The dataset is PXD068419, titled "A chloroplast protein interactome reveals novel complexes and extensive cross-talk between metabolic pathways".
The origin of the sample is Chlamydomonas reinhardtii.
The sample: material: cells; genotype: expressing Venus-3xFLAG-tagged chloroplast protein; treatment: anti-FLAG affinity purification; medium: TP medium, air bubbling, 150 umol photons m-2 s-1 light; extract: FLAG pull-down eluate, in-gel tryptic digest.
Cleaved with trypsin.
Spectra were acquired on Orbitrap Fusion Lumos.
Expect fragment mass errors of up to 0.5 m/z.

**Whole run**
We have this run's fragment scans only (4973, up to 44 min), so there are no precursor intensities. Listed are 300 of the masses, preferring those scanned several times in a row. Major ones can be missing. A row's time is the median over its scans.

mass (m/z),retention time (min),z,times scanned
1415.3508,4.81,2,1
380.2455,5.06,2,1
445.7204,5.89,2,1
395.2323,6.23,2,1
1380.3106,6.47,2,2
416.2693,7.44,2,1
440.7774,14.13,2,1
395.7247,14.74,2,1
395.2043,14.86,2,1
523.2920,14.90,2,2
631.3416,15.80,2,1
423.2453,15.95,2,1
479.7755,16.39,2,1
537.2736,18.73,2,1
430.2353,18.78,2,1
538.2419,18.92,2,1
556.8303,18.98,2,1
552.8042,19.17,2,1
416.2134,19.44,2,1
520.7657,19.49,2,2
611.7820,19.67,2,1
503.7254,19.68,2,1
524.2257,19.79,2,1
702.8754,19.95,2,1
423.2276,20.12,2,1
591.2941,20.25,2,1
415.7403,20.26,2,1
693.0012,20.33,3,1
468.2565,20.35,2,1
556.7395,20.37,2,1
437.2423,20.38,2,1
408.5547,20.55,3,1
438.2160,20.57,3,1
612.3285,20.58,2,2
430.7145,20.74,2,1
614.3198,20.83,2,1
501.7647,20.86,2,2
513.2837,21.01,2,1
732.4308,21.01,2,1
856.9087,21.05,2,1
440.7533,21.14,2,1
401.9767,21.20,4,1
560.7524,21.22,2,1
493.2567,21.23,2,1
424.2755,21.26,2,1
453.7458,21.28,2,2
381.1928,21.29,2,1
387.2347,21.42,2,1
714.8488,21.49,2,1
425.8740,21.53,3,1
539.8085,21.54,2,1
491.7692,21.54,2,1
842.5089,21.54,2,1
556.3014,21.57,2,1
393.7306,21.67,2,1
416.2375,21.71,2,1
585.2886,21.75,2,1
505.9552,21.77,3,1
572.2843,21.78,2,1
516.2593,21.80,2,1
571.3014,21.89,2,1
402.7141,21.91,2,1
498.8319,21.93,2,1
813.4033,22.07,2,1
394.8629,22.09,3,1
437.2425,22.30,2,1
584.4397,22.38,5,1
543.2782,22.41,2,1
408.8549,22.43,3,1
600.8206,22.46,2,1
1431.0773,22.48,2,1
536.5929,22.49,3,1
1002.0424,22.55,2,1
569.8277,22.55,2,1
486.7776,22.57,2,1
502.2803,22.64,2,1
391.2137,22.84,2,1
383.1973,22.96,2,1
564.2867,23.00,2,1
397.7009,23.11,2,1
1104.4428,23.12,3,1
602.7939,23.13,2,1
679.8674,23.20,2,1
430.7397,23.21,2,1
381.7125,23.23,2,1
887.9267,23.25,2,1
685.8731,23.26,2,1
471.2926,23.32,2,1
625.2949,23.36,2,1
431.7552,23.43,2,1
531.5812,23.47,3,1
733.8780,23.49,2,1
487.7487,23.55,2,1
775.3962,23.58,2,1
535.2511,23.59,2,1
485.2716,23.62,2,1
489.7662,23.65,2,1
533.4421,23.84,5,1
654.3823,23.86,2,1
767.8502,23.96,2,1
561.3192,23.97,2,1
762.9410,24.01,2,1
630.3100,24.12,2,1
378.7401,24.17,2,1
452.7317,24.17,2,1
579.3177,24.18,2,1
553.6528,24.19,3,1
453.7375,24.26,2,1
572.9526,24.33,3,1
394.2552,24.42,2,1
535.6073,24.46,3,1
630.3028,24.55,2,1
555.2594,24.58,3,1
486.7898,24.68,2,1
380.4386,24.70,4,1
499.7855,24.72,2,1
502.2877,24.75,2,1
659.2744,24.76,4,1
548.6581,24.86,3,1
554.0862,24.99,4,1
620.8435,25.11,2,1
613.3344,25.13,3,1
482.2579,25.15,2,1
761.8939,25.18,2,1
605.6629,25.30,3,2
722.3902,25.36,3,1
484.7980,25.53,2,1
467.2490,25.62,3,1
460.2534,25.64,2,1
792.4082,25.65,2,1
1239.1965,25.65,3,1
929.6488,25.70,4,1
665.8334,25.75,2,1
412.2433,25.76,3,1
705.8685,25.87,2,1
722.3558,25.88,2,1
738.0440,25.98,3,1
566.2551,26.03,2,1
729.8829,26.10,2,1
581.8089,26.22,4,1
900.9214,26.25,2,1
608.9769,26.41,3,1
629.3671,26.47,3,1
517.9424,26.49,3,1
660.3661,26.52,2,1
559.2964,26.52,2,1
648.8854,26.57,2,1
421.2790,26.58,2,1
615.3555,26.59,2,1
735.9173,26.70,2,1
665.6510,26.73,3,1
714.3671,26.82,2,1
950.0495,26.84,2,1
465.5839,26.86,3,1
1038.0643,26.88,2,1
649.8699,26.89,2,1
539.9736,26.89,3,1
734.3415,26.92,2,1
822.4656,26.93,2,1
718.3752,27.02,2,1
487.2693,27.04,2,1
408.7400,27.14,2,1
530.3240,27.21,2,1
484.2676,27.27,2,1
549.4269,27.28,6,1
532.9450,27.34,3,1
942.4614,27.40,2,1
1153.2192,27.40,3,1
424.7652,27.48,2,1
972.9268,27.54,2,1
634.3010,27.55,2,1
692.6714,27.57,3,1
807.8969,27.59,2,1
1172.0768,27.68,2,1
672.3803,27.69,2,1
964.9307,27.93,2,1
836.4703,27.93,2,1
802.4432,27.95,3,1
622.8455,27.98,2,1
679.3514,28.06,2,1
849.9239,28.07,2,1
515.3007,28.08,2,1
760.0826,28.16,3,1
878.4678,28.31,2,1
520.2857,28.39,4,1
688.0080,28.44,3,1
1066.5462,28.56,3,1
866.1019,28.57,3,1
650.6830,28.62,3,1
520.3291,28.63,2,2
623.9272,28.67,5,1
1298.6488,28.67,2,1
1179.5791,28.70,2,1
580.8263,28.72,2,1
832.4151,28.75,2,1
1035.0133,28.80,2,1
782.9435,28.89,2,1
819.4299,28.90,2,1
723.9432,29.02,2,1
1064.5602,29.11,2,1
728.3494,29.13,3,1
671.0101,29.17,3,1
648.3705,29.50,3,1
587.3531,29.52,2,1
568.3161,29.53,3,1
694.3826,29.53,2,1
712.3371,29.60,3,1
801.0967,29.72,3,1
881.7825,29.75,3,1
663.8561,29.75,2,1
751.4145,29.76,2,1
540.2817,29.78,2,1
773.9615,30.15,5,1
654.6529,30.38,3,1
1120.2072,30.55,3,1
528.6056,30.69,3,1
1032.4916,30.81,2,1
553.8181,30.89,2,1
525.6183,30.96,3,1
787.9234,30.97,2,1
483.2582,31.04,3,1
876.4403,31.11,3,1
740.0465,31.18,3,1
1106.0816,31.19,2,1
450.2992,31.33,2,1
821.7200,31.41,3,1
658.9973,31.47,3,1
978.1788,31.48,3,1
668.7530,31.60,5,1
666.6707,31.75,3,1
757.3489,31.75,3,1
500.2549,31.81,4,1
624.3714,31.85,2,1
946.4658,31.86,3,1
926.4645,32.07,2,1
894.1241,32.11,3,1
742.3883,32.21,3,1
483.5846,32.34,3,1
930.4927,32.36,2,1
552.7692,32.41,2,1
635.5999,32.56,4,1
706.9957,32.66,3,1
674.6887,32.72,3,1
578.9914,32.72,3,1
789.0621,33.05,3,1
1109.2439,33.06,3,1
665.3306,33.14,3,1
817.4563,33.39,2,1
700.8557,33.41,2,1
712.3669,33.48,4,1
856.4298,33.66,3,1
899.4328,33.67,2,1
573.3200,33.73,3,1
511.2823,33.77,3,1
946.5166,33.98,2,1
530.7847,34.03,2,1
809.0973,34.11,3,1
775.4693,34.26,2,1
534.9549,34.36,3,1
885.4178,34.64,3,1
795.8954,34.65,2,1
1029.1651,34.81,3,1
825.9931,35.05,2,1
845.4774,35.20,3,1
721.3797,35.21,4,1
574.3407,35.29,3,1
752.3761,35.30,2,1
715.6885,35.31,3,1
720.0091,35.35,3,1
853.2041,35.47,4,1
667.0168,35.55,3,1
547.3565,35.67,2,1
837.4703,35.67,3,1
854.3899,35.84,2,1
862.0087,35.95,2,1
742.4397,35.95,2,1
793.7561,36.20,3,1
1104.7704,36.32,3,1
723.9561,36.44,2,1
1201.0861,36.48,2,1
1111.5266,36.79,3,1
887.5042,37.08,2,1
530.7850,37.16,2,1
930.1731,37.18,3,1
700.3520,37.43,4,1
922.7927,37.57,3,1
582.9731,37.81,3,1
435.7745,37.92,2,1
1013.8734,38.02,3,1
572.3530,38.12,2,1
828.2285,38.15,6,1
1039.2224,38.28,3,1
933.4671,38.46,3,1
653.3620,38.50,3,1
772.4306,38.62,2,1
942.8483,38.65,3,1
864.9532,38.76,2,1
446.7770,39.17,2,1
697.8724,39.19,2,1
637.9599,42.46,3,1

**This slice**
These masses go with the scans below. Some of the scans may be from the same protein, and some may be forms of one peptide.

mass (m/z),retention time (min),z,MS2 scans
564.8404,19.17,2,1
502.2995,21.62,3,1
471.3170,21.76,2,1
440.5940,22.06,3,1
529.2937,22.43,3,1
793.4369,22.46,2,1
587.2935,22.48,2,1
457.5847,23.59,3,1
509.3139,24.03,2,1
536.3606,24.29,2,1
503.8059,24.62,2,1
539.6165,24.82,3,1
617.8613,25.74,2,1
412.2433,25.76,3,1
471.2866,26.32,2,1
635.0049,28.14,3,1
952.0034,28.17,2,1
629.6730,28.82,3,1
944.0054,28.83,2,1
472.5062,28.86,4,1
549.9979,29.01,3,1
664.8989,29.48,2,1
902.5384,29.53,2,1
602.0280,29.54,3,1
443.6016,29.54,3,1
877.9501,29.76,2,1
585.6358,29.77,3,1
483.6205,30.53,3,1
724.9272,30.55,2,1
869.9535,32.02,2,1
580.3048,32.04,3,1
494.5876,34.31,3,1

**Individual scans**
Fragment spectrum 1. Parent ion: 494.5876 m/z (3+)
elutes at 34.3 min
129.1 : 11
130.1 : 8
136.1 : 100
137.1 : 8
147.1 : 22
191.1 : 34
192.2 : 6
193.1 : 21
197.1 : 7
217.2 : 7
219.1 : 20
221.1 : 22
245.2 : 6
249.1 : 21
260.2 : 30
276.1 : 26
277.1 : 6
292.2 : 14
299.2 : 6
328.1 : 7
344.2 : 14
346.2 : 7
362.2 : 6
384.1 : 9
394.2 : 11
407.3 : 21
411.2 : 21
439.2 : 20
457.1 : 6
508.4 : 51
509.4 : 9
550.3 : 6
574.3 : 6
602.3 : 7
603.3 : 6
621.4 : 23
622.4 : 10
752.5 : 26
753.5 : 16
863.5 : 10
First choice: AFGYYQMITFLK
Estimated confidence: very strong, 99%
Annotation: 129.1 -> y1-18, 136.1 -> immonium Y, 147.1 -> y1, 191.1 -> a2, 219.1 -> b2, 260.2 -> y2, 276.1 -> b3, 407.3 -> y3, 411.2 -> a4, 439.2 -> b4, 508.4 -> y4, 509.4 -> y4 13C, 574.3 -> a5, 602.3 -> b5, 621.4 -> y5, 622.4 -> y5 13C, 752.5 -> y6, 753.5 -> y6 13C, 863.5 -> y7-17

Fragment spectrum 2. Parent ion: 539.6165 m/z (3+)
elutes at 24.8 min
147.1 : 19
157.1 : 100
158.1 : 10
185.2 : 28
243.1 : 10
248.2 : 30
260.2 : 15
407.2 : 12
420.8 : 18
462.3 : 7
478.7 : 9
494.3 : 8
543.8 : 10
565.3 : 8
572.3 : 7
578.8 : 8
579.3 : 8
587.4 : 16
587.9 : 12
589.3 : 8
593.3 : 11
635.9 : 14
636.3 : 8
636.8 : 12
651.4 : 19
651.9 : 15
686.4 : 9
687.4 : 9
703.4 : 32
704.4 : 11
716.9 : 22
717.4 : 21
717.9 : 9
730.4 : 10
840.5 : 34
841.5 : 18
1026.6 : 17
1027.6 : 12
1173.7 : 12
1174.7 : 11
First choice: AIMKFWHNQNVTK
Estimated confidence: very strong, 99%
Annotation: 147.1 -> y1, 157.1 -> a2, 185.2 -> b2, 248.2 -> y2, 420.8 -> y7^2, 478.7 -> y11^3, 572.3 -> y5-17, 587.4 -> y9^2, 589.3 -> y5, 635.9 -> b10^2, 651.4 -> y10^2, 686.4 -> y6-17, 703.4 -> y6, 704.4 -> y6 13C, 716.9 -> y11^2, 840.5 -> y7, 841.5 -> y7 13C, 1026.6 -> y8, 1027.6 -> y8 13C, 1173.7 -> y9, 1174.7 -> y9 13C

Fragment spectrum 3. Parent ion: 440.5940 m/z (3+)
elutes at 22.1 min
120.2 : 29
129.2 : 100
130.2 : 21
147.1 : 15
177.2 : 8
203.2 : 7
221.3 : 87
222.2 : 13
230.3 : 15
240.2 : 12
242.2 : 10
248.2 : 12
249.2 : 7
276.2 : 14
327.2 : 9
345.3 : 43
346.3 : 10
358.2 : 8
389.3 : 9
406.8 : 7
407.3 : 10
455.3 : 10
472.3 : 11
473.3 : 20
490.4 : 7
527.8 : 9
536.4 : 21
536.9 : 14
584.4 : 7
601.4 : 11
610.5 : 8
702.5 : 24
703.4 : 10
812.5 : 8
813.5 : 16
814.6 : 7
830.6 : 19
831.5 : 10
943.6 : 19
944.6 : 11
First choice: TFKIQTQKPTK
Estimated confidence: very strong, 99%
Annotation: 120.2 -> immonium F, 129.2 -> y1-18, 147.1 -> y1, 221.3 -> a2, 230.3 -> y2-18, 248.2 -> y2, 327.2 -> y3-18, 345.3 -> y3, 406.8 -> y7-18^2, 455.3 -> y4-18, 472.3 -> y8^2 or b4-18, 473.3 -> y4, 490.4 -> b4, 536.4 -> y9^2, 584.4 -> y5-17, 601.4 -> y5, 702.5 -> y6, 703.4 -> y6 13C, 812.5 -> y7-18, 813.5 -> y7-17, 814.6 -> y7-17 13C, 830.6 -> y7, 831.5 -> y7 13C, 943.6 -> y8, 944.6 -> y8 13C

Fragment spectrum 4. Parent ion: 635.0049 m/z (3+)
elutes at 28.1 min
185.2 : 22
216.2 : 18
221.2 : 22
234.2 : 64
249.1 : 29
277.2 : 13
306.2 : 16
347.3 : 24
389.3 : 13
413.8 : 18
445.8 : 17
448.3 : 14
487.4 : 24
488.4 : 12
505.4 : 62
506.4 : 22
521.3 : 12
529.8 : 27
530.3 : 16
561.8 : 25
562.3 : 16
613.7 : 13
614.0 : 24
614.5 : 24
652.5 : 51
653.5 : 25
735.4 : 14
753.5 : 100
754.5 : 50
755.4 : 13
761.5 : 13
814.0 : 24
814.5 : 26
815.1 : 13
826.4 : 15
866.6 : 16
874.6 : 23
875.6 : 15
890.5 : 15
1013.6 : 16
First choice: M[+15.9949]ETLRKDFITFGTLSK
Estimated confidence: very strong, 99%
Annotation: 216.2 -> y2-18, 234.2 -> y2, 249.1 -> a2, 277.2 -> b2, 347.3 -> y3, 445.8 -> b7^2, 448.3 -> y4, 487.4 -> y5-18, 505.4 -> y5, 506.4 -> y5 13C, 652.5 -> y6, 653.5 -> y6 13C, 735.4 -> y7-18, 753.5 -> y7, 754.5 -> y7 13C, 814.0 -> y14^2, 826.4 -> b14-18^2, 866.6 -> y8, 890.5 -> b7, 1013.6 -> y9

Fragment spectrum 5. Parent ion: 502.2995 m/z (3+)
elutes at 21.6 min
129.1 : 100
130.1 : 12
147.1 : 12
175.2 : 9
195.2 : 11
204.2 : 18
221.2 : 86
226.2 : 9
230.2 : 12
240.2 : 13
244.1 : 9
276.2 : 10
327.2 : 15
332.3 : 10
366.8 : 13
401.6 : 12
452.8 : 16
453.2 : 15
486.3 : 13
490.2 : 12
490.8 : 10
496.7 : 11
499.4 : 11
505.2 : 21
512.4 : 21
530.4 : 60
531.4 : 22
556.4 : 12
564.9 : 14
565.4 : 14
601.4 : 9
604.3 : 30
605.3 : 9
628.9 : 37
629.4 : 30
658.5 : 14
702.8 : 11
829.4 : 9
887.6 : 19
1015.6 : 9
Against scan 3, the neutral mass is about 185.12 Da heavier. Shared peaks include scan 3's b4 and y1. Moved by the same mass, divided by the ion's charge: scan 3's y3 to 530.4 (y5 here), y4 to 658.5 (y6 here), y6 to 887.6 (y8 here), y7 to 1015.6 (y9 here), y9^2 to 628.9 (y11^2 here).
First choice: TFKIQTQKPTKGK
Estimated confidence: very strong, 99%
Annotation: 129.1 -> y1-18, 147.1 -> y1, 204.2 -> y2, 221.2 -> a2, 332.3 -> y3, 490.2 -> b4, 496.7 -> parent-18^3, 499.4 -> y9-18^2, 512.4 -> y5-18, 530.4 -> y5, 531.4 -> y5 13C, 564.9 -> y10^2, 601.4 -> b5-17, 628.9 -> y11^2, 658.5 -> y6, 702.8 -> y12^2, 829.4 -> b7-18, 887.6 -> y8, 1015.6 -> y9

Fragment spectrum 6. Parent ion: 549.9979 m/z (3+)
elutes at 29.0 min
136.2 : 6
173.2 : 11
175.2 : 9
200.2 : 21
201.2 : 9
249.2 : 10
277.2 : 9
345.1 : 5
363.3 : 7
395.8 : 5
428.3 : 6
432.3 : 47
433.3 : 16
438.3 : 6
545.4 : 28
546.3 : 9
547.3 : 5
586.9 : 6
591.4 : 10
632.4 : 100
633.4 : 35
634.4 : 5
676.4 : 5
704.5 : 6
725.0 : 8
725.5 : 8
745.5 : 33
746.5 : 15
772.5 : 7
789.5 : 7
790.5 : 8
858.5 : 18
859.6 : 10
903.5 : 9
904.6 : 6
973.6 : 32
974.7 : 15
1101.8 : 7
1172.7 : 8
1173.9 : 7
First choice: AKYLAKDILSLGSLR
Estimated confidence: very strong, 99%
Annotation: 136.2 -> immonium Y, 173.2 -> b3-18^2, 175.2 -> y1, 200.2 -> b2, 363.3 -> b3, 395.8 -> b7^2, 432.3 -> y4, 433.3 -> y4 13C, 545.4 -> y5, 546.3 -> y5 13C, 586.9 -> y11^2, 632.4 -> y6, 633.4 -> y6 13C, 725.0 -> y13^2, 745.5 -> y7, 746.5 -> y7 13C, 772.5 -> b7-18, 790.5 -> b7, 858.5 -> y8, 859.6 -> y8 13C, 903.5 -> b8, 904.6 -> b8 13C, 973.6 -> y9, 974.7 -> y9 13C, 1101.8 -> y10, 1172.7 -> y11, 1173.9 -> y11 13C

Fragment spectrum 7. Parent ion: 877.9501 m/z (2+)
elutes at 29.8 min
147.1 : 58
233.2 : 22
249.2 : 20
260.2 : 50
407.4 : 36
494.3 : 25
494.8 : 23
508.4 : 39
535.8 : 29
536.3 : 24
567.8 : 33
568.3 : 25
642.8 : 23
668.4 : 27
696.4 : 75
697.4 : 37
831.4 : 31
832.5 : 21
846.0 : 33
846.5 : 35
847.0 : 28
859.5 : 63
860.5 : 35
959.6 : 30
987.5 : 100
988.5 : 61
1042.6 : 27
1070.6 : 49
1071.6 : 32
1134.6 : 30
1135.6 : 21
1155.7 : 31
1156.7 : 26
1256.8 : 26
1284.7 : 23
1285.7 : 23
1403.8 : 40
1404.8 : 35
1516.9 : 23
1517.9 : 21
Relative to scan 1, this peptide measures about 273.14 Da heavier. Recurring here: that scan's y1, y2, y3 and y4.
First choice: TRAFGYYQM[+15.9949]ITFLK
Estimated confidence: very strong, 99%
Annotation: 147.1 -> y1, 260.2 -> y2, 407.4 -> y3, 494.3 -> b8^2, 508.4 -> y4, 567.8 -> b9^2, 668.4 -> a6, 696.4 -> b6, 697.4 -> b6 13C, 859.5 -> b7, 860.5 -> b7 13C, 959.6 -> a8, 987.5 -> b8, 988.5 -> b8 13C, 1042.6 -> y8-17, 1134.6 -> b9, 1135.6 -> b9 13C

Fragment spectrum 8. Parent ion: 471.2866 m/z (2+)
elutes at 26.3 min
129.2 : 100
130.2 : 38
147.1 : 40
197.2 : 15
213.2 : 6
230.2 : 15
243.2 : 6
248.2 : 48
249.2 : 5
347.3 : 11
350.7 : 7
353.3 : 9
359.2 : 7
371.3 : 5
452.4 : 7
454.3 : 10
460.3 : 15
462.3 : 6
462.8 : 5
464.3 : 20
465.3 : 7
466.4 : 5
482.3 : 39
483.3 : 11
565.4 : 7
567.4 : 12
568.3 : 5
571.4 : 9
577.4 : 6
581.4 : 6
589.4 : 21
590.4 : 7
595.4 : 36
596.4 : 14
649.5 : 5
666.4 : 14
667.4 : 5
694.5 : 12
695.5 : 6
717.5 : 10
First choice: [-17.0265]-QLKELVTK
Estimated confidence: very strong, 99%
Annotation: 129.2 -> y1-18, 147.1 -> y1, 197.2 -> a2, 230.2 -> y2-18, 248.2 -> y2, 347.3 -> y3, 353.3 -> b3, 359.2 -> y6^2, 454.3 -> a4, 460.3 -> y4, 462.3 -> parent-18^2, 464.3 -> b4-18, 482.3 -> b4, 483.3 -> b4 13C, 567.4 -> a5, 571.4 -> y5-18, 577.4 -> b5-18, 589.4 -> y5, 590.4 -> y5 13C, 595.4 -> b5, 596.4 -> b5 13C, 666.4 -> a6, 694.5 -> b6, 695.5 -> b6 13C, 717.5 -> y6

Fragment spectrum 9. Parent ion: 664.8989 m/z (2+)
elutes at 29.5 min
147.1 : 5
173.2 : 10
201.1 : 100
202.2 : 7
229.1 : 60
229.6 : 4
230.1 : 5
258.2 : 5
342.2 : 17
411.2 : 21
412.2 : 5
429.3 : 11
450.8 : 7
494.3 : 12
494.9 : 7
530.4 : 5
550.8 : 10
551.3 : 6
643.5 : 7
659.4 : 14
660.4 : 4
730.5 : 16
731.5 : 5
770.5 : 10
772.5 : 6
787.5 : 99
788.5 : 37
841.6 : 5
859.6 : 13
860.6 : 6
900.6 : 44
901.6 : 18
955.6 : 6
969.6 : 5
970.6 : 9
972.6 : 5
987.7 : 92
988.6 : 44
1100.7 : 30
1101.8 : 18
First choice: DILSLGSLRVQK
Estimated confidence: very strong, 99%
Annotation: 147.1 -> y1, 201.1 -> a2, 229.1 -> b2, 258.2 -> y2-17, 342.2 -> b3, 411.2 -> b4-18, 429.3 -> b4, 450.8 -> y8^2, 494.3 -> y9^2, 530.4 -> y4, 550.8 -> y10^2, 643.5 -> y5, 730.5 -> y6, 731.5 -> y6 13C, 770.5 -> y7-17, 787.5 -> y7, 788.5 -> y7 13C, 900.6 -> y8, 901.6 -> y8 13C, 955.6 -> b9, 969.6 -> y9-18, 970.6 -> y9-17, 987.7 -> y9, 988.6 -> y9 13C, 1100.7 -> y10, 1101.8 -> y10 13C

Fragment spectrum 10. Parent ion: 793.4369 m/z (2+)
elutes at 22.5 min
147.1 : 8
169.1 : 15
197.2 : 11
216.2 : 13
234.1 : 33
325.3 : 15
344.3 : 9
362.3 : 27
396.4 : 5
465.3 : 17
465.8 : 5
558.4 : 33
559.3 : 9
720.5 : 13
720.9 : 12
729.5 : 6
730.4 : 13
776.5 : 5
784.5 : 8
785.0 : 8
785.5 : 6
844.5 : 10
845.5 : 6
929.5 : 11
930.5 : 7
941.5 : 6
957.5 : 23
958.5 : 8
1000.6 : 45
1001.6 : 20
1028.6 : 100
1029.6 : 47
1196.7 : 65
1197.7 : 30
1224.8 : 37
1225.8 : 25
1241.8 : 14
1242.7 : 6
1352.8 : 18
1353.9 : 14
First choice: SGSNLRDNLAPVKSK
Estimated confidence: very strong, 99%
Annotation: 147.1 -> y1, 216.2 -> y2-18, 234.1 -> y2, 344.3 -> y3-18, 362.3 -> y3, 558.4 -> y5, 559.3 -> y5 13C, 720.5 -> b14^2, 730.4 -> b7, 784.5 -> parent-18^2, 844.5 -> b8, 845.5 -> b8 13C, 929.5 -> a9, 957.5 -> b9, 958.5 -> b9 13C, 1000.6 -> a10, 1028.6 -> b10, 1029.6 -> b10 13C, 1196.7 -> a12, 1224.8 -> b12, 1225.8 -> b12 13C, 1352.8 -> b13, 1353.9 -> b13 13C

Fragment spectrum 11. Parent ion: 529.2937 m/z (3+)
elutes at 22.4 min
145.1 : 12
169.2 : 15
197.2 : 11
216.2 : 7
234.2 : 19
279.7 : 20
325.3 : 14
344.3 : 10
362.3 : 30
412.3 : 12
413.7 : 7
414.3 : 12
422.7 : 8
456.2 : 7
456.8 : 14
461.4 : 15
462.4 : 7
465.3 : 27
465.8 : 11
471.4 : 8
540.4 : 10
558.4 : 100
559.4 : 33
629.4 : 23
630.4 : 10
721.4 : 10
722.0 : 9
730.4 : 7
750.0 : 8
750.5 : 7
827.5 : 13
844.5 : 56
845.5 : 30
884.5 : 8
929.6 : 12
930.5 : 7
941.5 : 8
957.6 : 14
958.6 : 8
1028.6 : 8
The same neutral mass as scan 10, in a different charge state and at about the same time. Shared peaks include that scan's b7, b8, b9, b10, y2, y3 and y5.
First choice: SGSNLRDNLAPVKSK
Estimated confidence: very strong, 99%
Annotation: 145.1 -> b2, 216.2 -> y2-18, 234.2 -> y2, 279.7 -> y5^2, 344.3 -> y3-18, 362.3 -> y3, 413.7 -> b8-18^2, 422.7 -> b8^2, 461.4 -> y4, 540.4 -> y5-18, 558.4 -> y5, 559.4 -> y5 13C, 629.4 -> y6, 630.4 -> y6 13C, 721.4 -> y13^2, 730.4 -> b7, 750.0 -> y14^2, 827.5 -> b8-17, 844.5 -> b8, 845.5 -> b8 13C, 957.6 -> b9, 958.6 -> b9 13C, 1028.6 -> b10

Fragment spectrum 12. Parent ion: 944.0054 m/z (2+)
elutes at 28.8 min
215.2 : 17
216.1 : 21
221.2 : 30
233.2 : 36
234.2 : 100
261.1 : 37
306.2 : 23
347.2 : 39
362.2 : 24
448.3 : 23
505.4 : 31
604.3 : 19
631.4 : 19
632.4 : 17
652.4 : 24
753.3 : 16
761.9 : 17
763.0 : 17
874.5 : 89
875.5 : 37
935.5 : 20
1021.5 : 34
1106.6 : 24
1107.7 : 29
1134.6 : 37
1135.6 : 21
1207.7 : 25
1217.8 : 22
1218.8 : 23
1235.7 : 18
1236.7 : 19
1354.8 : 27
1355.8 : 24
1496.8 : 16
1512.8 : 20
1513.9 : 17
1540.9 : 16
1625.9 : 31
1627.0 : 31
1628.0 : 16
Compared with scan 4, this peptide measures about 16.00 Da lighter. The peaks in common include that scan's y2, y3, y4, y5, y6 and y7. Moved by the same mass: that scan's b2 to 261.1, b7 to 874.5.
First choice: METLRKDFITFGTLSK
Estimated confidence: very strong, 99%
Annotation: 216.1 -> y2-18, 233.2 -> a2, 234.2 -> y2, 261.1 -> b2, 347.2 -> y3, 362.2 -> b3, 448.3 -> y4, 505.4 -> y5, 631.4 -> b5, 652.4 -> y6, 753.3 -> y7, 874.5 -> b7, 875.5 -> b7 13C, 1021.5 -> b8, 1106.6 -> a9, 1134.6 -> b9, 1135.6 -> b9 13C, 1207.7 -> a10, 1217.8 -> b10-18, 1235.7 -> b10, 1354.8 -> a11, 1512.8 -> a13, 1540.9 -> b13, 1625.9 -> a14, 1627.0 -> y14, 1628.0 -> y14 13C

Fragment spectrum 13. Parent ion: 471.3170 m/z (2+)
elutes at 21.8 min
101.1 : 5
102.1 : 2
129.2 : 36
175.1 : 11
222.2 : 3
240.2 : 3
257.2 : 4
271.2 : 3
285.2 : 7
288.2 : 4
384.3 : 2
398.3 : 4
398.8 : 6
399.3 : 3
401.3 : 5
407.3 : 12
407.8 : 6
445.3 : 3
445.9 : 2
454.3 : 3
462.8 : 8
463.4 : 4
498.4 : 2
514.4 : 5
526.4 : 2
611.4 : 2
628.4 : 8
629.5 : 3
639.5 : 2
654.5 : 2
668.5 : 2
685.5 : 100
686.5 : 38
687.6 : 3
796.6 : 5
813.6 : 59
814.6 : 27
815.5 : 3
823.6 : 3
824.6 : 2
First choice: KKGNLIIR
Estimated confidence: very strong, 99%
Annotation: 101.1 -> a1, 175.1 -> y1, 240.2 -> b2-17, 257.2 -> b2, 288.2 -> y2, 384.3 -> y3-17, 401.3 -> y3, 407.3 -> y7^2, 514.4 -> y4, 611.4 -> y5-17, 628.4 -> y5, 629.5 -> y5 13C, 654.5 -> b6, 668.5 -> y6-17, 685.5 -> y6, 686.5 -> y6 13C, 796.6 -> y7-17, 813.6 -> y7, 814.6 -> y7 13C

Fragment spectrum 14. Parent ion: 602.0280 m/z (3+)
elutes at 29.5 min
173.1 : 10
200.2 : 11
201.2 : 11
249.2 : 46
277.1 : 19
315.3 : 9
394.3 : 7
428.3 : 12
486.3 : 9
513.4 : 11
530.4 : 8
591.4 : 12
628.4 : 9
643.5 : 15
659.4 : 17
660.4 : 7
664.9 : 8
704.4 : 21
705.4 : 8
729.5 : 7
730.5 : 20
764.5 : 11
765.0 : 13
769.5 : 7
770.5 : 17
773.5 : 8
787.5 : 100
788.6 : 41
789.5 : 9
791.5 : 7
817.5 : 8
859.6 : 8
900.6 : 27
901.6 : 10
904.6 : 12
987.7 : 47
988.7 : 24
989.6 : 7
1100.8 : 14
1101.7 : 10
Against scan 9, this peptide measures about 475.28 Da heavier. The peaks in common include scan 9's y4, y5, y6, y7, y8, y9 and y10. Moved by the same mass: that scan's b2 to 704.4 (b6 here), b3 to 817.5 (b7 here), b4 to 904.6 (b8 here).
First choice: YLAKDILSLGSLRVQK
Estimated confidence: very strong, 99%
Annotation: 249.2 -> a2, 277.1 -> b2, 394.3 -> y7^2, 513.4 -> y4-17, 530.4 -> y4, 591.4 -> b5, 643.5 -> y5, 664.9 -> y12^2, 704.4 -> b6, 705.4 -> b6 13C, 730.5 -> y6, 764.5 -> y14^2, 769.5 -> y7-18, 770.5 -> y7-17, 787.5 -> y7, 788.6 -> y7 13C, 817.5 -> b7, 900.6 -> y8, 901.6 -> y8 13C, 904.6 -> b8, 987.7 -> y9, 988.7 -> y9 13C, 1100.8 -> y10, 1101.7 -> y10 13C

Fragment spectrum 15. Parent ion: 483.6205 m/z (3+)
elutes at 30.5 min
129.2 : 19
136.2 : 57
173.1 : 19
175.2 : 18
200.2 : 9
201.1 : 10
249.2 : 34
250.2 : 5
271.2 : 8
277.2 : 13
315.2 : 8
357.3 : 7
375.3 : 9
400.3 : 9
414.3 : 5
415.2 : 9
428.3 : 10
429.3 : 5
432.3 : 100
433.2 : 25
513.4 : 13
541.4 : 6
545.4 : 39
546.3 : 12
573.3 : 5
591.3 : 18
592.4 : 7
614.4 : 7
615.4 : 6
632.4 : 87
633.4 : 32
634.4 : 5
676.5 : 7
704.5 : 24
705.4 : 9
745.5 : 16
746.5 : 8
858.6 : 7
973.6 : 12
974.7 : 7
Against scan 6, this peptide measures about 199.13 Da lighter. Shared peaks include that scan's y1, y4, y5, y6, y7, y8 and y9. Shifted by that mass: that scan's b7 to 591.3 (b5 here), b8 to 704.5 (b6 here).
First choice: YLAKDILSLGSLR
Estimated confidence: very strong, 99%
Annotation: 136.2 -> immonium Y, 175.2 -> y1, 249.2 -> a2, 271.2 -> y2-17, 277.2 -> b2, 357.3 -> y3-18, 375.3 -> y3, 400.3 -> b7-18^2, 414.3 -> y4-18, 415.2 -> y4-17, 432.3 -> y4, 433.2 -> y4 13C, 545.4 -> y5, 546.3 -> y5 13C, 573.3 -> b5-18, 591.3 -> b5, 592.4 -> b5 13C, 614.4 -> y6-18, 632.4 -> y6, 633.4 -> y6 13C, 704.5 -> b6, 705.4 -> b6 13C, 745.5 -> y7, 746.5 -> y7 13C, 858.6 -> y8, 973.6 -> y9, 974.7 -> y9 13C

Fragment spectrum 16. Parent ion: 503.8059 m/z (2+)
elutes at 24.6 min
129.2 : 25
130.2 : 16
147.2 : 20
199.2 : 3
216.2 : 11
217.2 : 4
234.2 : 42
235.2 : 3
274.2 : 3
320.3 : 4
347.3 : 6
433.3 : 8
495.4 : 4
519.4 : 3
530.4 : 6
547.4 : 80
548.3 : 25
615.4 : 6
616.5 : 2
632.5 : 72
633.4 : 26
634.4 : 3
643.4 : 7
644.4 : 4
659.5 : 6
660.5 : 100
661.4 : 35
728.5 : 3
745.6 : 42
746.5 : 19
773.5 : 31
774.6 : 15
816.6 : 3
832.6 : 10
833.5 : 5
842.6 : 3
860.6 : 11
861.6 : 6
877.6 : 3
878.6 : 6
First choice: RYLNIISK
Estimated confidence: very strong, 99%
Annotation: 129.2 -> a1 or y1-18, 147.2 -> y1, 216.2 -> y2-18, 234.2 -> y2, 320.3 -> b2, 347.3 -> y3, 433.3 -> b3, 519.4 -> a4, 530.4 -> b4-17, 547.4 -> b4, 548.3 -> b4 13C, 632.5 -> a5, 643.4 -> b5-17, 644.4 -> b5-17 13C, 660.5 -> b5, 661.4 -> b5 13C, 745.6 -> a6, 773.5 -> b6, 774.6 -> b6 13C, 832.6 -> y7-18 or a7, 842.6 -> b7-18, 860.6 -> b7, 861.6 -> b7 13C

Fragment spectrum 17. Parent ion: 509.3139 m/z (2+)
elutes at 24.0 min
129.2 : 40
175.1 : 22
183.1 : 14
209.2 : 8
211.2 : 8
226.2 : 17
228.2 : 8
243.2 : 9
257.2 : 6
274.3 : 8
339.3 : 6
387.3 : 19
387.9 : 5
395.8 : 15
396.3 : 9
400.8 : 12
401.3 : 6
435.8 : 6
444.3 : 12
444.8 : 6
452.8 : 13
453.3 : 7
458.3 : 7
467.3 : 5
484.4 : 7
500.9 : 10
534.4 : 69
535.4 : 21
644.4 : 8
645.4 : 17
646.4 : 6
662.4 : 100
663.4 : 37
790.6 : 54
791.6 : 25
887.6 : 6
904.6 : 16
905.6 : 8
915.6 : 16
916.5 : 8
First choice: LNKQFLVR
Estimated confidence: very strong, 99%
Annotation: 175.1 -> y1, 211.2 -> b2-17, 228.2 -> b2, 257.2 -> y2-17, 274.3 -> y2, 339.3 -> b3-17, 387.3 -> y3, 395.8 -> y6^2, 452.8 -> y7^2, 467.3 -> b4-17, 484.4 -> b4, 534.4 -> y4, 535.4 -> y4 13C, 644.4 -> y5-18, 645.4 -> y5-17, 646.4 -> y5-17 13C, 662.4 -> y5, 663.4 -> y5 13C, 790.6 -> y6, 791.6 -> y6 13C, 887.6 -> y7-17, 904.6 -> y7, 905.6 -> y7 13C

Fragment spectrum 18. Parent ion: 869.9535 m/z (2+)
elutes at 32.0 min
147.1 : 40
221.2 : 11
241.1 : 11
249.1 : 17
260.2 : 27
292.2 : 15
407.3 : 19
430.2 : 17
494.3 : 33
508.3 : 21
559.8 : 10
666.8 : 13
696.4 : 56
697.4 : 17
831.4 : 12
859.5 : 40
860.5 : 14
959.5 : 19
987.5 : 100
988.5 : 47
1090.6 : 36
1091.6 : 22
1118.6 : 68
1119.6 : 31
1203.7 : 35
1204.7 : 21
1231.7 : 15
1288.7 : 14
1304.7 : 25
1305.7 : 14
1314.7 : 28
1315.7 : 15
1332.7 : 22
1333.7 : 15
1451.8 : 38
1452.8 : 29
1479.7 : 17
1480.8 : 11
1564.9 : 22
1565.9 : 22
Compared with scan 7, the neutral mass is about 15.99 Da lighter. Recurring here: scan 7's b6, b7, b8, b8^2, y1, y2, y3 and y4. Shifted by that mass, divided by the ion's charge: scan 7's b9 to 1118.6, b9^2 to 559.8.
First choice: TRAFGYYQMITFLK
Estimated confidence: very strong, 99%
Annotation: 147.1 -> y1, 241.1 -> b2-17, 260.2 -> y2, 407.3 -> y3, 430.2 -> b7^2, 494.3 -> b8^2, 508.3 -> y4, 559.8 -> b9^2, 666.8 -> b11^2, 696.4 -> b6, 697.4 -> b6 13C, 831.4 -> a7, 859.5 -> b7, 860.5 -> b7 13C, 959.5 -> a8, 987.5 -> b8, 988.5 -> b8 13C, 1090.6 -> a9, 1118.6 -> b9, 1119.6 -> b9 13C, 1231.7 -> b10, 1314.7 -> b11-18, 1332.7 -> b11, 1333.7 -> b11 13C, 1451.8 -> a12, 1479.7 -> b12, 1480.8 -> b12 13C

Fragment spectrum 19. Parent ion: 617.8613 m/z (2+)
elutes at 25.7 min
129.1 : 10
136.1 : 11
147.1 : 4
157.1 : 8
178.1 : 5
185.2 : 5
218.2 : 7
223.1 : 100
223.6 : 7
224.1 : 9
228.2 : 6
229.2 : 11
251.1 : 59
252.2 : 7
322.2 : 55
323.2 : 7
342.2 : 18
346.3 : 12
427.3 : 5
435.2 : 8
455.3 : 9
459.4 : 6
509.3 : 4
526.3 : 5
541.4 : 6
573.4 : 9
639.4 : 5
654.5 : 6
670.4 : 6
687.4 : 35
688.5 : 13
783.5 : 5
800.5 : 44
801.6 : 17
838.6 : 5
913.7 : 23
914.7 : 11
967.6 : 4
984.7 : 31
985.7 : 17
First choice: SYALINNLKAK
Estimated confidence: very strong, 99%
Annotation: 129.1 -> y1-18, 136.1 -> immonium Y, 147.1 -> y1, 218.2 -> y2, 223.1 -> a2, 251.1 -> b2, 322.2 -> b3, 346.3 -> y3, 435.2 -> b4, 459.4 -> y4, 509.3 -> b9^2, 573.4 -> y5, 670.4 -> y6-17, 687.4 -> y6, 688.5 -> y6 13C, 783.5 -> y7-17, 800.5 -> y7, 801.6 -> y7 13C, 913.7 -> y8, 914.7 -> y8 13C, 967.6 -> y9-17, 984.7 -> y9, 985.7 -> y9 13C

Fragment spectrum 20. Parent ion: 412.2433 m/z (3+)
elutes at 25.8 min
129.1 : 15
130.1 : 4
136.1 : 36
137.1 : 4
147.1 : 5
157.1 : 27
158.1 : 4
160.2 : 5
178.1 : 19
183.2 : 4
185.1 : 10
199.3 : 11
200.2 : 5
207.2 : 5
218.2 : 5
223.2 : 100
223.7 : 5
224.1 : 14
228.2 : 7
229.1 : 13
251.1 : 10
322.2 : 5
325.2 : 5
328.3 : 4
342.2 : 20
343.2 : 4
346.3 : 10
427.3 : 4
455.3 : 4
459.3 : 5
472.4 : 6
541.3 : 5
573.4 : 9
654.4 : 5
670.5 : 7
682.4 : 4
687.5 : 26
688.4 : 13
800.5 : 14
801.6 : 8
The same neutral mass as scan 19, at another charge and at about the same time. Shared peaks include that scan's b3, y1, y2, y3, y4, y5, y6 and y7.
First choice: SYALINNLKAK
Estimated confidence: very strong, 99%
Annotation: 129.1 -> y1-18, 136.1 -> immonium Y, 147.1 -> y1, 218.2 -> y2, 223.2 -> a2, 251.1 -> b2, 322.2 -> b3, 328.3 -> y3-18, 346.3 -> y3, 459.3 -> y4, 573.4 -> y5, 670.5 -> y6-17, 687.5 -> y6, 688.4 -> y6 13C, 800.5 -> y7, 801.6 -> y7 13C

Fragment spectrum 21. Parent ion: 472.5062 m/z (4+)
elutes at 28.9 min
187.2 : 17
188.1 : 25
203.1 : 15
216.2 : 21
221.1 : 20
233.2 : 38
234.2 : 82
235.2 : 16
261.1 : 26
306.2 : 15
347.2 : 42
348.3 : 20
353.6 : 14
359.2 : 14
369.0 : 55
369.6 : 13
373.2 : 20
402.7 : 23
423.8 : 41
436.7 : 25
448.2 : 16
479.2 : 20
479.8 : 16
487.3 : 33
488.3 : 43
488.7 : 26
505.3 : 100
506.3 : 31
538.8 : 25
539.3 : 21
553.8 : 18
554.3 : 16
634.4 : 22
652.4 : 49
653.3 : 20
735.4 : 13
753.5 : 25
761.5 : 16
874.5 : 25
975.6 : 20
Same neutral mass as scan 12, in a different charge state and at about the same time. Shared peaks include scan 12's b2, b7, y2, y3, y4, y5, y6 and y7.
First choice: METLRKDFITFGTLSK
Estimated confidence: very strong, 99%
Annotation: 216.2 -> y2-18, 233.2 -> a2, 234.2 -> y2, 261.1 -> b2, 347.2 -> y3, 448.2 -> y4, 487.3 -> y5-18, 488.3 -> y5-17, 505.3 -> y5, 506.3 -> y5 13C, 634.4 -> y6-18, 652.4 -> y6, 653.3 -> y6 13C, 735.4 -> y7-18, 753.5 -> y7, 874.5 -> b7

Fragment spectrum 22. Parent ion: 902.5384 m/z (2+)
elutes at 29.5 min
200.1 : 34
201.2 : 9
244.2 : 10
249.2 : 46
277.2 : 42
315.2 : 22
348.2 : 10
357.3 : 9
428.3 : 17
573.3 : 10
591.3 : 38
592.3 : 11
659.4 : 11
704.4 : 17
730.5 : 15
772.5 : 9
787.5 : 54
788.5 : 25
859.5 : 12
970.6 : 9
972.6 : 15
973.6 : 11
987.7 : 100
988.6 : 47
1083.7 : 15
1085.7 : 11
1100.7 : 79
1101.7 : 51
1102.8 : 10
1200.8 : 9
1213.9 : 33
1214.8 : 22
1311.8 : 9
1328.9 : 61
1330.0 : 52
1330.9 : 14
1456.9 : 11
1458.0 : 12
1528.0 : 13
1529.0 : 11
Same neutral mass as scan 14, in a different charge state and at about the same time. Shared peaks include that scan's b2, b5, b6, y6, y7, y9 and y10.
First choice: YLAKDILSLGSLRVQK
Estimated confidence: very strong, 99%
Annotation: 249.2 -> a2, 277.2 -> b2, 348.2 -> b3, 357.3 -> y3-17, 573.3 -> b5-18, 591.3 -> b5, 592.3 -> b5 13C, 704.4 -> b6, 730.5 -> y6, 787.5 -> y7, 788.5 -> y7 13C, 970.6 -> y9-17, 987.7 -> y9, 988.6 -> y9 13C, 1083.7 -> y10-17, 1100.7 -> y10, 1101.7 -> y10 13C, 1213.9 -> y11, 1214.8 -> y11 13C, 1311.8 -> y12-17, 1328.9 -> y12, 1330.0 -> y12 13C, 1456.9 -> y13, 1458.0 -> y13 13C, 1528.0 -> y14, 1529.0 -> y14 13C

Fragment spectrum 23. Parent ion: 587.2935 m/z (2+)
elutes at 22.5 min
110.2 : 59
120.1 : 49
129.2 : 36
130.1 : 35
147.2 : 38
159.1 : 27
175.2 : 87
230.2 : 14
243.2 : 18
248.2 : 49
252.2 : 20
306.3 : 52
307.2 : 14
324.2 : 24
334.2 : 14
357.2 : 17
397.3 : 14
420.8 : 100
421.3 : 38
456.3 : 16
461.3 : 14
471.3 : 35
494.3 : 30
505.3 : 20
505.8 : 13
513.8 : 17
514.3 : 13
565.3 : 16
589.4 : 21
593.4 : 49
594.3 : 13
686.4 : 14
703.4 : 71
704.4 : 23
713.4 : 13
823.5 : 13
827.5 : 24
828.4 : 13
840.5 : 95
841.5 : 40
Relative to scan 2, the neutral mass is about 443.26 Da lighter. Shared peaks include scan 2's y1, y2, y5, y6, y7 and y7^2.
First choice: FWHNQNVTK
Estimated confidence: very strong, 99%
Annotation: 110.2 -> immonium H, 129.2 -> y1-18, 147.2 -> y1, 159.1 -> immonium W, 230.2 -> y2-18, 248.2 -> y2, 306.3 -> a2, 334.2 -> b2, 357.2 -> b5^2, 420.8 -> y7^2, 461.3 -> y4, 471.3 -> b3, 513.8 -> y8^2, 589.4 -> y5, 686.4 -> y6-17, 703.4 -> y6, 704.4 -> y6 13C, 713.4 -> b5, 823.5 -> y7-17, 827.5 -> b6, 828.4 -> b6 13C, 840.5 -> y7, 841.5 -> y7 13C

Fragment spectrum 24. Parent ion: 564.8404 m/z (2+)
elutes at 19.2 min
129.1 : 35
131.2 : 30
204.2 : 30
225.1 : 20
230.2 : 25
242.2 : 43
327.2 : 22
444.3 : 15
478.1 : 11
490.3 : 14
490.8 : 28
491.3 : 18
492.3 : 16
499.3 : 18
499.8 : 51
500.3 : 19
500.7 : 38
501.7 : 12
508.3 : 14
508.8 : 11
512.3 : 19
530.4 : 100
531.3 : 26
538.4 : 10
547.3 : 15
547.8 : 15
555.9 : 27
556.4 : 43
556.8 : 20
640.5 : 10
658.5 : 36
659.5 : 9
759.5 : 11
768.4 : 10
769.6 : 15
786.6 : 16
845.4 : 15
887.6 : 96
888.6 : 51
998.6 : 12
Against scan 5, the neutral mass is about 376.21 Da lighter. The peaks in common include that scan's y2, y5, y6 and y8.
First choice: IQTQKPTKGK
Estimated confidence: very strong, 99%
Annotation: 129.1 -> y1-18, 204.2 -> y2, 225.1 -> b2-17, 242.2 -> b2, 444.3 -> y8^2, 508.3 -> y9^2, 530.4 -> y5, 531.3 -> y5 13C, 555.9 -> parent-18^2, 640.5 -> y6-18, 658.5 -> y6, 659.5 -> y6 13C, 769.6 -> y7-17 or a7, 786.6 -> y7, 887.6 -> y8, 888.6 -> y8 13C, 998.6 -> y9-17

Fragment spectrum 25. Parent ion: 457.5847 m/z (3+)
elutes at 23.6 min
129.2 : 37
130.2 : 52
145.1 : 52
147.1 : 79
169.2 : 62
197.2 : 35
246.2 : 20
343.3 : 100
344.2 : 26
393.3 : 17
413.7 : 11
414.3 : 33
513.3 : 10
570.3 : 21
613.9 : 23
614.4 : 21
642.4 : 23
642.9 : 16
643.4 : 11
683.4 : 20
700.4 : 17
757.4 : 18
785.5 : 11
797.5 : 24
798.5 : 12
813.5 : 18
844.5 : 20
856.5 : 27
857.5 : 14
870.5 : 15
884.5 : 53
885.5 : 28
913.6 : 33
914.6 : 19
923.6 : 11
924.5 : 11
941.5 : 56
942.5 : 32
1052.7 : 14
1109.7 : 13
Relative to scan 10, this peptide measures about 215.13 Da lighter. Recurring here: scan 10's b8 and y1. Shifted by that mass: that scan's y5 to 343.3 (y3 here).
First choice: SGSNLRDNLAPVK
Estimated confidence: very strong, 99%
Annotation: 129.2 -> y1-18, 145.1 -> b2, 147.1 -> y1, 246.2 -> y2, 343.3 -> y3, 413.7 -> b8-18^2, 414.3 -> y4, 513.3 -> y9^2, 570.3 -> y10^2, 613.9 -> y11^2, 642.4 -> y12^2, 844.5 -> b8

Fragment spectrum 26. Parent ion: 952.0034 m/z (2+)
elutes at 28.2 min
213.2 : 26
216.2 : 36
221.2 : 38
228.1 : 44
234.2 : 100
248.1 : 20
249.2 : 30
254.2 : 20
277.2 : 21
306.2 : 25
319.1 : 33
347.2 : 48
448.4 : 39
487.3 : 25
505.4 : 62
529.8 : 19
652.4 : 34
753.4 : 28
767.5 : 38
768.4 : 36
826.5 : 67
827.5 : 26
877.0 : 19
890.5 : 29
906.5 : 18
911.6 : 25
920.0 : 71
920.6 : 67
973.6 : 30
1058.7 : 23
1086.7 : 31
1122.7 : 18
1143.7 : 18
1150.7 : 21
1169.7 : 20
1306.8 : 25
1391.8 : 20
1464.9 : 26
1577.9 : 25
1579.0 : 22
Same neutral mass as scan 4, in a different charge state and at about the same time. The peaks in common include that scan's b2, b7, y2, y3, y4, y5, y6 and y7.
First choice: M[+15.9949]ETLRKDFITFGTLSK
Estimated confidence: very strong, 99%
Annotation: 216.2 -> y2-18, 234.2 -> y2, 249.2 -> a2, 277.2 -> b2, 347.2 -> y3, 448.4 -> y4, 487.3 -> y5-18, 505.4 -> y5, 652.4 -> y6, 753.4 -> y7, 890.5 -> b7, 1122.7 -> a9, 1150.7 -> b9

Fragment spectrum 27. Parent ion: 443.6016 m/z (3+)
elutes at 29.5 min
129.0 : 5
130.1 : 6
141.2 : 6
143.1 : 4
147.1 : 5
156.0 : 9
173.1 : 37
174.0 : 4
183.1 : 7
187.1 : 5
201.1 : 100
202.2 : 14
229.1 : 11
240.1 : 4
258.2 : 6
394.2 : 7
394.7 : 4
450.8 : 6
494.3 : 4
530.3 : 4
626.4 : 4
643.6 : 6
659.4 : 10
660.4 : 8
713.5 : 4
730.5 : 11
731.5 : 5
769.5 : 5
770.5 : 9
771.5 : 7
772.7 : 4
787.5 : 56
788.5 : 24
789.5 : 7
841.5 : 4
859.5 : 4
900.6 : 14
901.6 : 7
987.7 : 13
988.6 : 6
Same neutral mass as scan 9, in a different charge state and at about the same time. Recurring here: scan 9's y4, y5, y6, y7, y8, y8^2, y9 and y9^2.
First choice: DILSLGSLRVQK
Estimated confidence: very strong, 99%
Annotation: 130.1 -> y1-17, 147.1 -> y1, 201.1 -> a2, 229.1 -> b2, 258.2 -> y2-17, 394.2 -> y7^2, 450.8 -> y8^2, 494.3 -> y9^2, 530.3 -> y4, 626.4 -> y5-17, 643.6 -> y5, 713.5 -> y6-17, 730.5 -> y6, 731.5 -> y6 13C, 769.5 -> y7-18, 770.5 -> y7-17, 787.5 -> y7, 788.5 -> y7 13C, 900.6 -> y8, 901.6 -> y8 13C, 987.7 -> y9, 988.6 -> y9 13C

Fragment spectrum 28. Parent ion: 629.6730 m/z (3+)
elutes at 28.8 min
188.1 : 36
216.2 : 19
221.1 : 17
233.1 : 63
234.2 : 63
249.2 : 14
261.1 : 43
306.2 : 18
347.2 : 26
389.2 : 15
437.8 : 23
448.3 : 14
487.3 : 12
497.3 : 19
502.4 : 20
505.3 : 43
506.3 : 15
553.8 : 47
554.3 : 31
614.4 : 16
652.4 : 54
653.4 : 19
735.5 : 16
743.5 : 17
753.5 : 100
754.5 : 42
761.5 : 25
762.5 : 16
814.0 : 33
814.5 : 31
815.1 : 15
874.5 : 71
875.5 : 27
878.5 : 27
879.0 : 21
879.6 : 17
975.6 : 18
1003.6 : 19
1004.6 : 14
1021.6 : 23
The same neutral mass as scan 12, at another charge and at about the same time. The peaks in common include scan 12's b7, b8, y2, y3, y4, y5, y6 and y7.
First choice: METLRKDFITFGTLSK
Estimated confidence: very strong, 99%
Annotation: 216.2 -> y2-18, 233.1 -> a2, 234.2 -> y2, 261.1 -> b2, 347.2 -> y3, 437.8 -> b7^2, 448.3 -> y4, 487.3 -> y5-18, 502.4 -> b8-18^2, 505.3 -> y5, 506.3 -> y5 13C, 614.4 -> b5-17, 652.4 -> y6, 653.4 -> y6 13C, 735.5 -> y7-18, 753.5 -> y7, 754.5 -> y7 13C, 814.0 -> y14^2, 874.5 -> b7, 875.5 -> b7 13C, 878.5 -> y15^2, 1021.6 -> b8

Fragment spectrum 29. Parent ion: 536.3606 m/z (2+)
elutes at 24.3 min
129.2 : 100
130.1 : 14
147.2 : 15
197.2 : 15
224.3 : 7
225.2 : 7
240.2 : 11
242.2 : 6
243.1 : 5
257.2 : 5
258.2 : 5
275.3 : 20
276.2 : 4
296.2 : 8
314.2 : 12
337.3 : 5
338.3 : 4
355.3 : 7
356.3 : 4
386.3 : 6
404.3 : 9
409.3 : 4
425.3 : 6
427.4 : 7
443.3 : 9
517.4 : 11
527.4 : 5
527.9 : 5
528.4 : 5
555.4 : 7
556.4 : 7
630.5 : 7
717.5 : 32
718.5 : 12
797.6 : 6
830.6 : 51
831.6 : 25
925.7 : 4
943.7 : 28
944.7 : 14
First choice: KLISILEKK
Estimated confidence: very strong, 99%
Annotation: 129.2 -> y1-18, 147.2 -> y1, 224.3 -> b2-18, 225.2 -> b2-17, 242.2 -> b2, 257.2 -> y2-18, 258.2 -> y2-17, 275.3 -> y2, 337.3 -> b3-18, 355.3 -> b3, 386.3 -> y3-18, 404.3 -> y3, 425.3 -> b4-17, 517.4 -> y4, 555.4 -> b5, 630.5 -> y5, 717.5 -> y6, 718.5 -> y6 13C, 797.6 -> b7, 830.6 -> y7, 831.6 -> y7 13C, 943.7 -> y8, 944.7 -> y8 13C

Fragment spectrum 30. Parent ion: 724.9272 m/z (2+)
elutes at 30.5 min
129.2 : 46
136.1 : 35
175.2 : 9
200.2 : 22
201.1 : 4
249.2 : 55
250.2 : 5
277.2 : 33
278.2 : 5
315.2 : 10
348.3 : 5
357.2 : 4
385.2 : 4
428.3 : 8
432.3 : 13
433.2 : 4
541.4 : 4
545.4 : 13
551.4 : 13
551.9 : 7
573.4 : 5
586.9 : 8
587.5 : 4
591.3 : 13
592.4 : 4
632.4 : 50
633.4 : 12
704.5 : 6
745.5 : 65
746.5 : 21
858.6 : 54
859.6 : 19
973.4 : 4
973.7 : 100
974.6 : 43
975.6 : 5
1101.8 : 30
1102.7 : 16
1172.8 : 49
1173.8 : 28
Same neutral mass as scan 15, in a different charge state and at about the same time. The peaks in common include scan 15's b6, y1, y4, y5, y6, y7, y8 and y9.
First choice: YLAKDILSLGSLR
Estimated confidence: very strong, 99%
Annotation: 175.2 -> y1, 249.2 -> a2, 277.2 -> b2, 348.3 -> b3, 357.2 -> y3-18, 432.3 -> y4, 433.2 -> y4 13C, 545.4 -> y5, 551.4 -> y10^2, 573.4 -> b5-18, 586.9 -> y11^2, 591.3 -> b5, 592.4 -> b5 13C, 632.4 -> y6, 633.4 -> y6 13C, 704.5 -> b6, 745.5 -> y7, 746.5 -> y7 13C, 858.6 -> y8, 859.6 -> y8 13C, 973.7 -> y9, 974.6 -> y9 13C, 1101.8 -> y10, 1102.7 -> y10 13C, 1172.8 -> y11, 1173.8 -> y11 13C

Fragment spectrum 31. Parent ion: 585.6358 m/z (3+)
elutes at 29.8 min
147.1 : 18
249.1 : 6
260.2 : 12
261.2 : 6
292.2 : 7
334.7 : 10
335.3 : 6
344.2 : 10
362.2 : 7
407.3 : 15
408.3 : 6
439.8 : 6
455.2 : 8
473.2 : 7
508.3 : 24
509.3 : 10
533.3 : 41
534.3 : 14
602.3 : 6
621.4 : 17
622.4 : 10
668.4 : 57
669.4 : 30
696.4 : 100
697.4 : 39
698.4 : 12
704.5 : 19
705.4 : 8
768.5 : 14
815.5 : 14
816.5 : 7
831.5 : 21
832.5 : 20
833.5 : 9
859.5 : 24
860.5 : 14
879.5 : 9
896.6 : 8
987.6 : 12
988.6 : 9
Same neutral mass as scan 7, at another charge and at about the same time. Recurring here: that scan's b6, b7, b8, y1, y2, y3 and y4.
First choice: TRAFGYYQM[+15.9949]ITFLK
Estimated confidence: very strong, 99%
Annotation: 147.1 -> y1, 260.2 -> y2, 407.3 -> y3, 439.8 -> y7-18^2, 508.3 -> y4, 509.3 -> y4 13C, 533.3 -> b5, 534.3 -> b5 13C, 621.4 -> y5, 668.4 -> a6, 696.4 -> b6, 697.4 -> b6 13C, 768.5 -> y6, 859.5 -> b7, 860.5 -> b7 13C, 879.5 -> y7-17, 896.6 -> y7, 987.6 -> b8, 988.6 -> b8 13C

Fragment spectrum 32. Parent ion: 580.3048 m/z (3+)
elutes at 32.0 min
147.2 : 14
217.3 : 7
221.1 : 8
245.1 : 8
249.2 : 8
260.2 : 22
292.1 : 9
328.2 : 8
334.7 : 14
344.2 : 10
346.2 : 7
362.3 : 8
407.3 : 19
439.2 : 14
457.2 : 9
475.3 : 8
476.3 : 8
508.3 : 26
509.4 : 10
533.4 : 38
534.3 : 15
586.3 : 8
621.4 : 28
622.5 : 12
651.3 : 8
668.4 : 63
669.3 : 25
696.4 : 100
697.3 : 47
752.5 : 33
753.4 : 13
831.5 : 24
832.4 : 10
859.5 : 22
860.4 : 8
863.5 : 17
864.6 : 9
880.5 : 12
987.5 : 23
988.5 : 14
Same neutral mass as scan 18, in a different charge state and at about the same time. The peaks in common include that scan's b6, b7, b8, y1, y2, y3 and y4.
First choice: TRAFGYYQMITFLK
Estimated confidence: very strong, 99%
Annotation: 147.2 -> y1, 260.2 -> y2, 407.3 -> y3, 476.3 -> b4, 508.3 -> y4, 509.4 -> y4 13C, 533.4 -> b5, 534.3 -> b5 13C, 621.4 -> y5, 622.5 -> y5 13C, 668.4 -> a6, 696.4 -> b6, 697.3 -> b6 13C, 752.5 -> y6, 753.4 -> y6 13C, 859.5 -> b7, 860.4 -> b7 13C, 863.5 -> y7-17, 864.6 -> y7-17 13C, 880.5 -> y7, 987.5 -> b8, 988.5 -> b8 13C

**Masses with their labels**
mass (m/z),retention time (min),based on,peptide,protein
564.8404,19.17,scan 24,IQTQKPTKGK,rps3
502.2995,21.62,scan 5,TFKIQTQKPTKGK,rps3
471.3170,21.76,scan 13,KKGNLIIR,rps3
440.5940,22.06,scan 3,TFKIQTQKPTK,rps3
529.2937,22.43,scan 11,SGSNLRDNLAPVKSK,rps3
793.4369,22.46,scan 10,SGSNLRDNLAPVKSK,rps3
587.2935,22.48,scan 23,FWHNQNVTK,rps3
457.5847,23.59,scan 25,SGSNLRDNLAPVK,rps3
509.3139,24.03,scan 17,LNKQFLVR,rps3
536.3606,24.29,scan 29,KLISILEKK,rps3
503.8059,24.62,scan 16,RYLNIISK,rps3
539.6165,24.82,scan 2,AIMKFWHNQNVTK,rps3
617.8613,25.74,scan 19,SYALINNLKAK,rps3
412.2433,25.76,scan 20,SYALINNLKAK,rps3
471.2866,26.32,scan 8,[-17.0265]-QLKELVTK,rps3
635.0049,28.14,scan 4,M[+15.9949]ETLRKDFITFGTLSK,rps3
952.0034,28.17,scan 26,M[+15.9949]ETLRKDFITFGTLSK,rps3
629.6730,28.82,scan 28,METLRKDFITFGTLSK,rps3
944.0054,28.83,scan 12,METLRKDFITFGTLSK,rps3
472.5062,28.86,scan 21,METLRKDFITFGTLSK,rps3
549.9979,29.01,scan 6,AKYLAKDILSLGSLR,rps3
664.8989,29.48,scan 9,DILSLGSLRVQK,rps3
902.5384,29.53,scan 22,YLAKDILSLGSLRVQK,rps3
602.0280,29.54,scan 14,YLAKDILSLGSLRVQK,rps3
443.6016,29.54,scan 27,DILSLGSLRVQK,rps3
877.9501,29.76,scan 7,TRAFGYYQM[+15.9949]ITFLK,rps3
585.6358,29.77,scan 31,TRAFGYYQM[+15.9949]ITFLK,rps3
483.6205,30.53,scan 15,YLAKDILSLGSLR,rps3
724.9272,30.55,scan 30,YLAKDILSLGSLR,rps3
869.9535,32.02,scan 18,TRAFGYYQMITFLK,rps3
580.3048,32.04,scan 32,TRAFGYYQMITFLK,rps3
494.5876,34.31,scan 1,AFGYYQMITFLK,rps3

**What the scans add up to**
- Scans 1, 2, 3, 4, 5, 6, 7, 8, 9, 10, 11, 12, 13, 14, 15, 16, 17, 18, 19, 20, 21, 22, 23, 24, 25, 26, 27, 28, 29, 30, 31 and 32: 20 peptides of Small ribosomal subunit protein uS3c (rps3, Q08365). These scans cover residues 171-183, 220-227, 233-240, 264-278, 298-305, 308-320, 334-360, 363-371 and 376-413 of its 712 residues.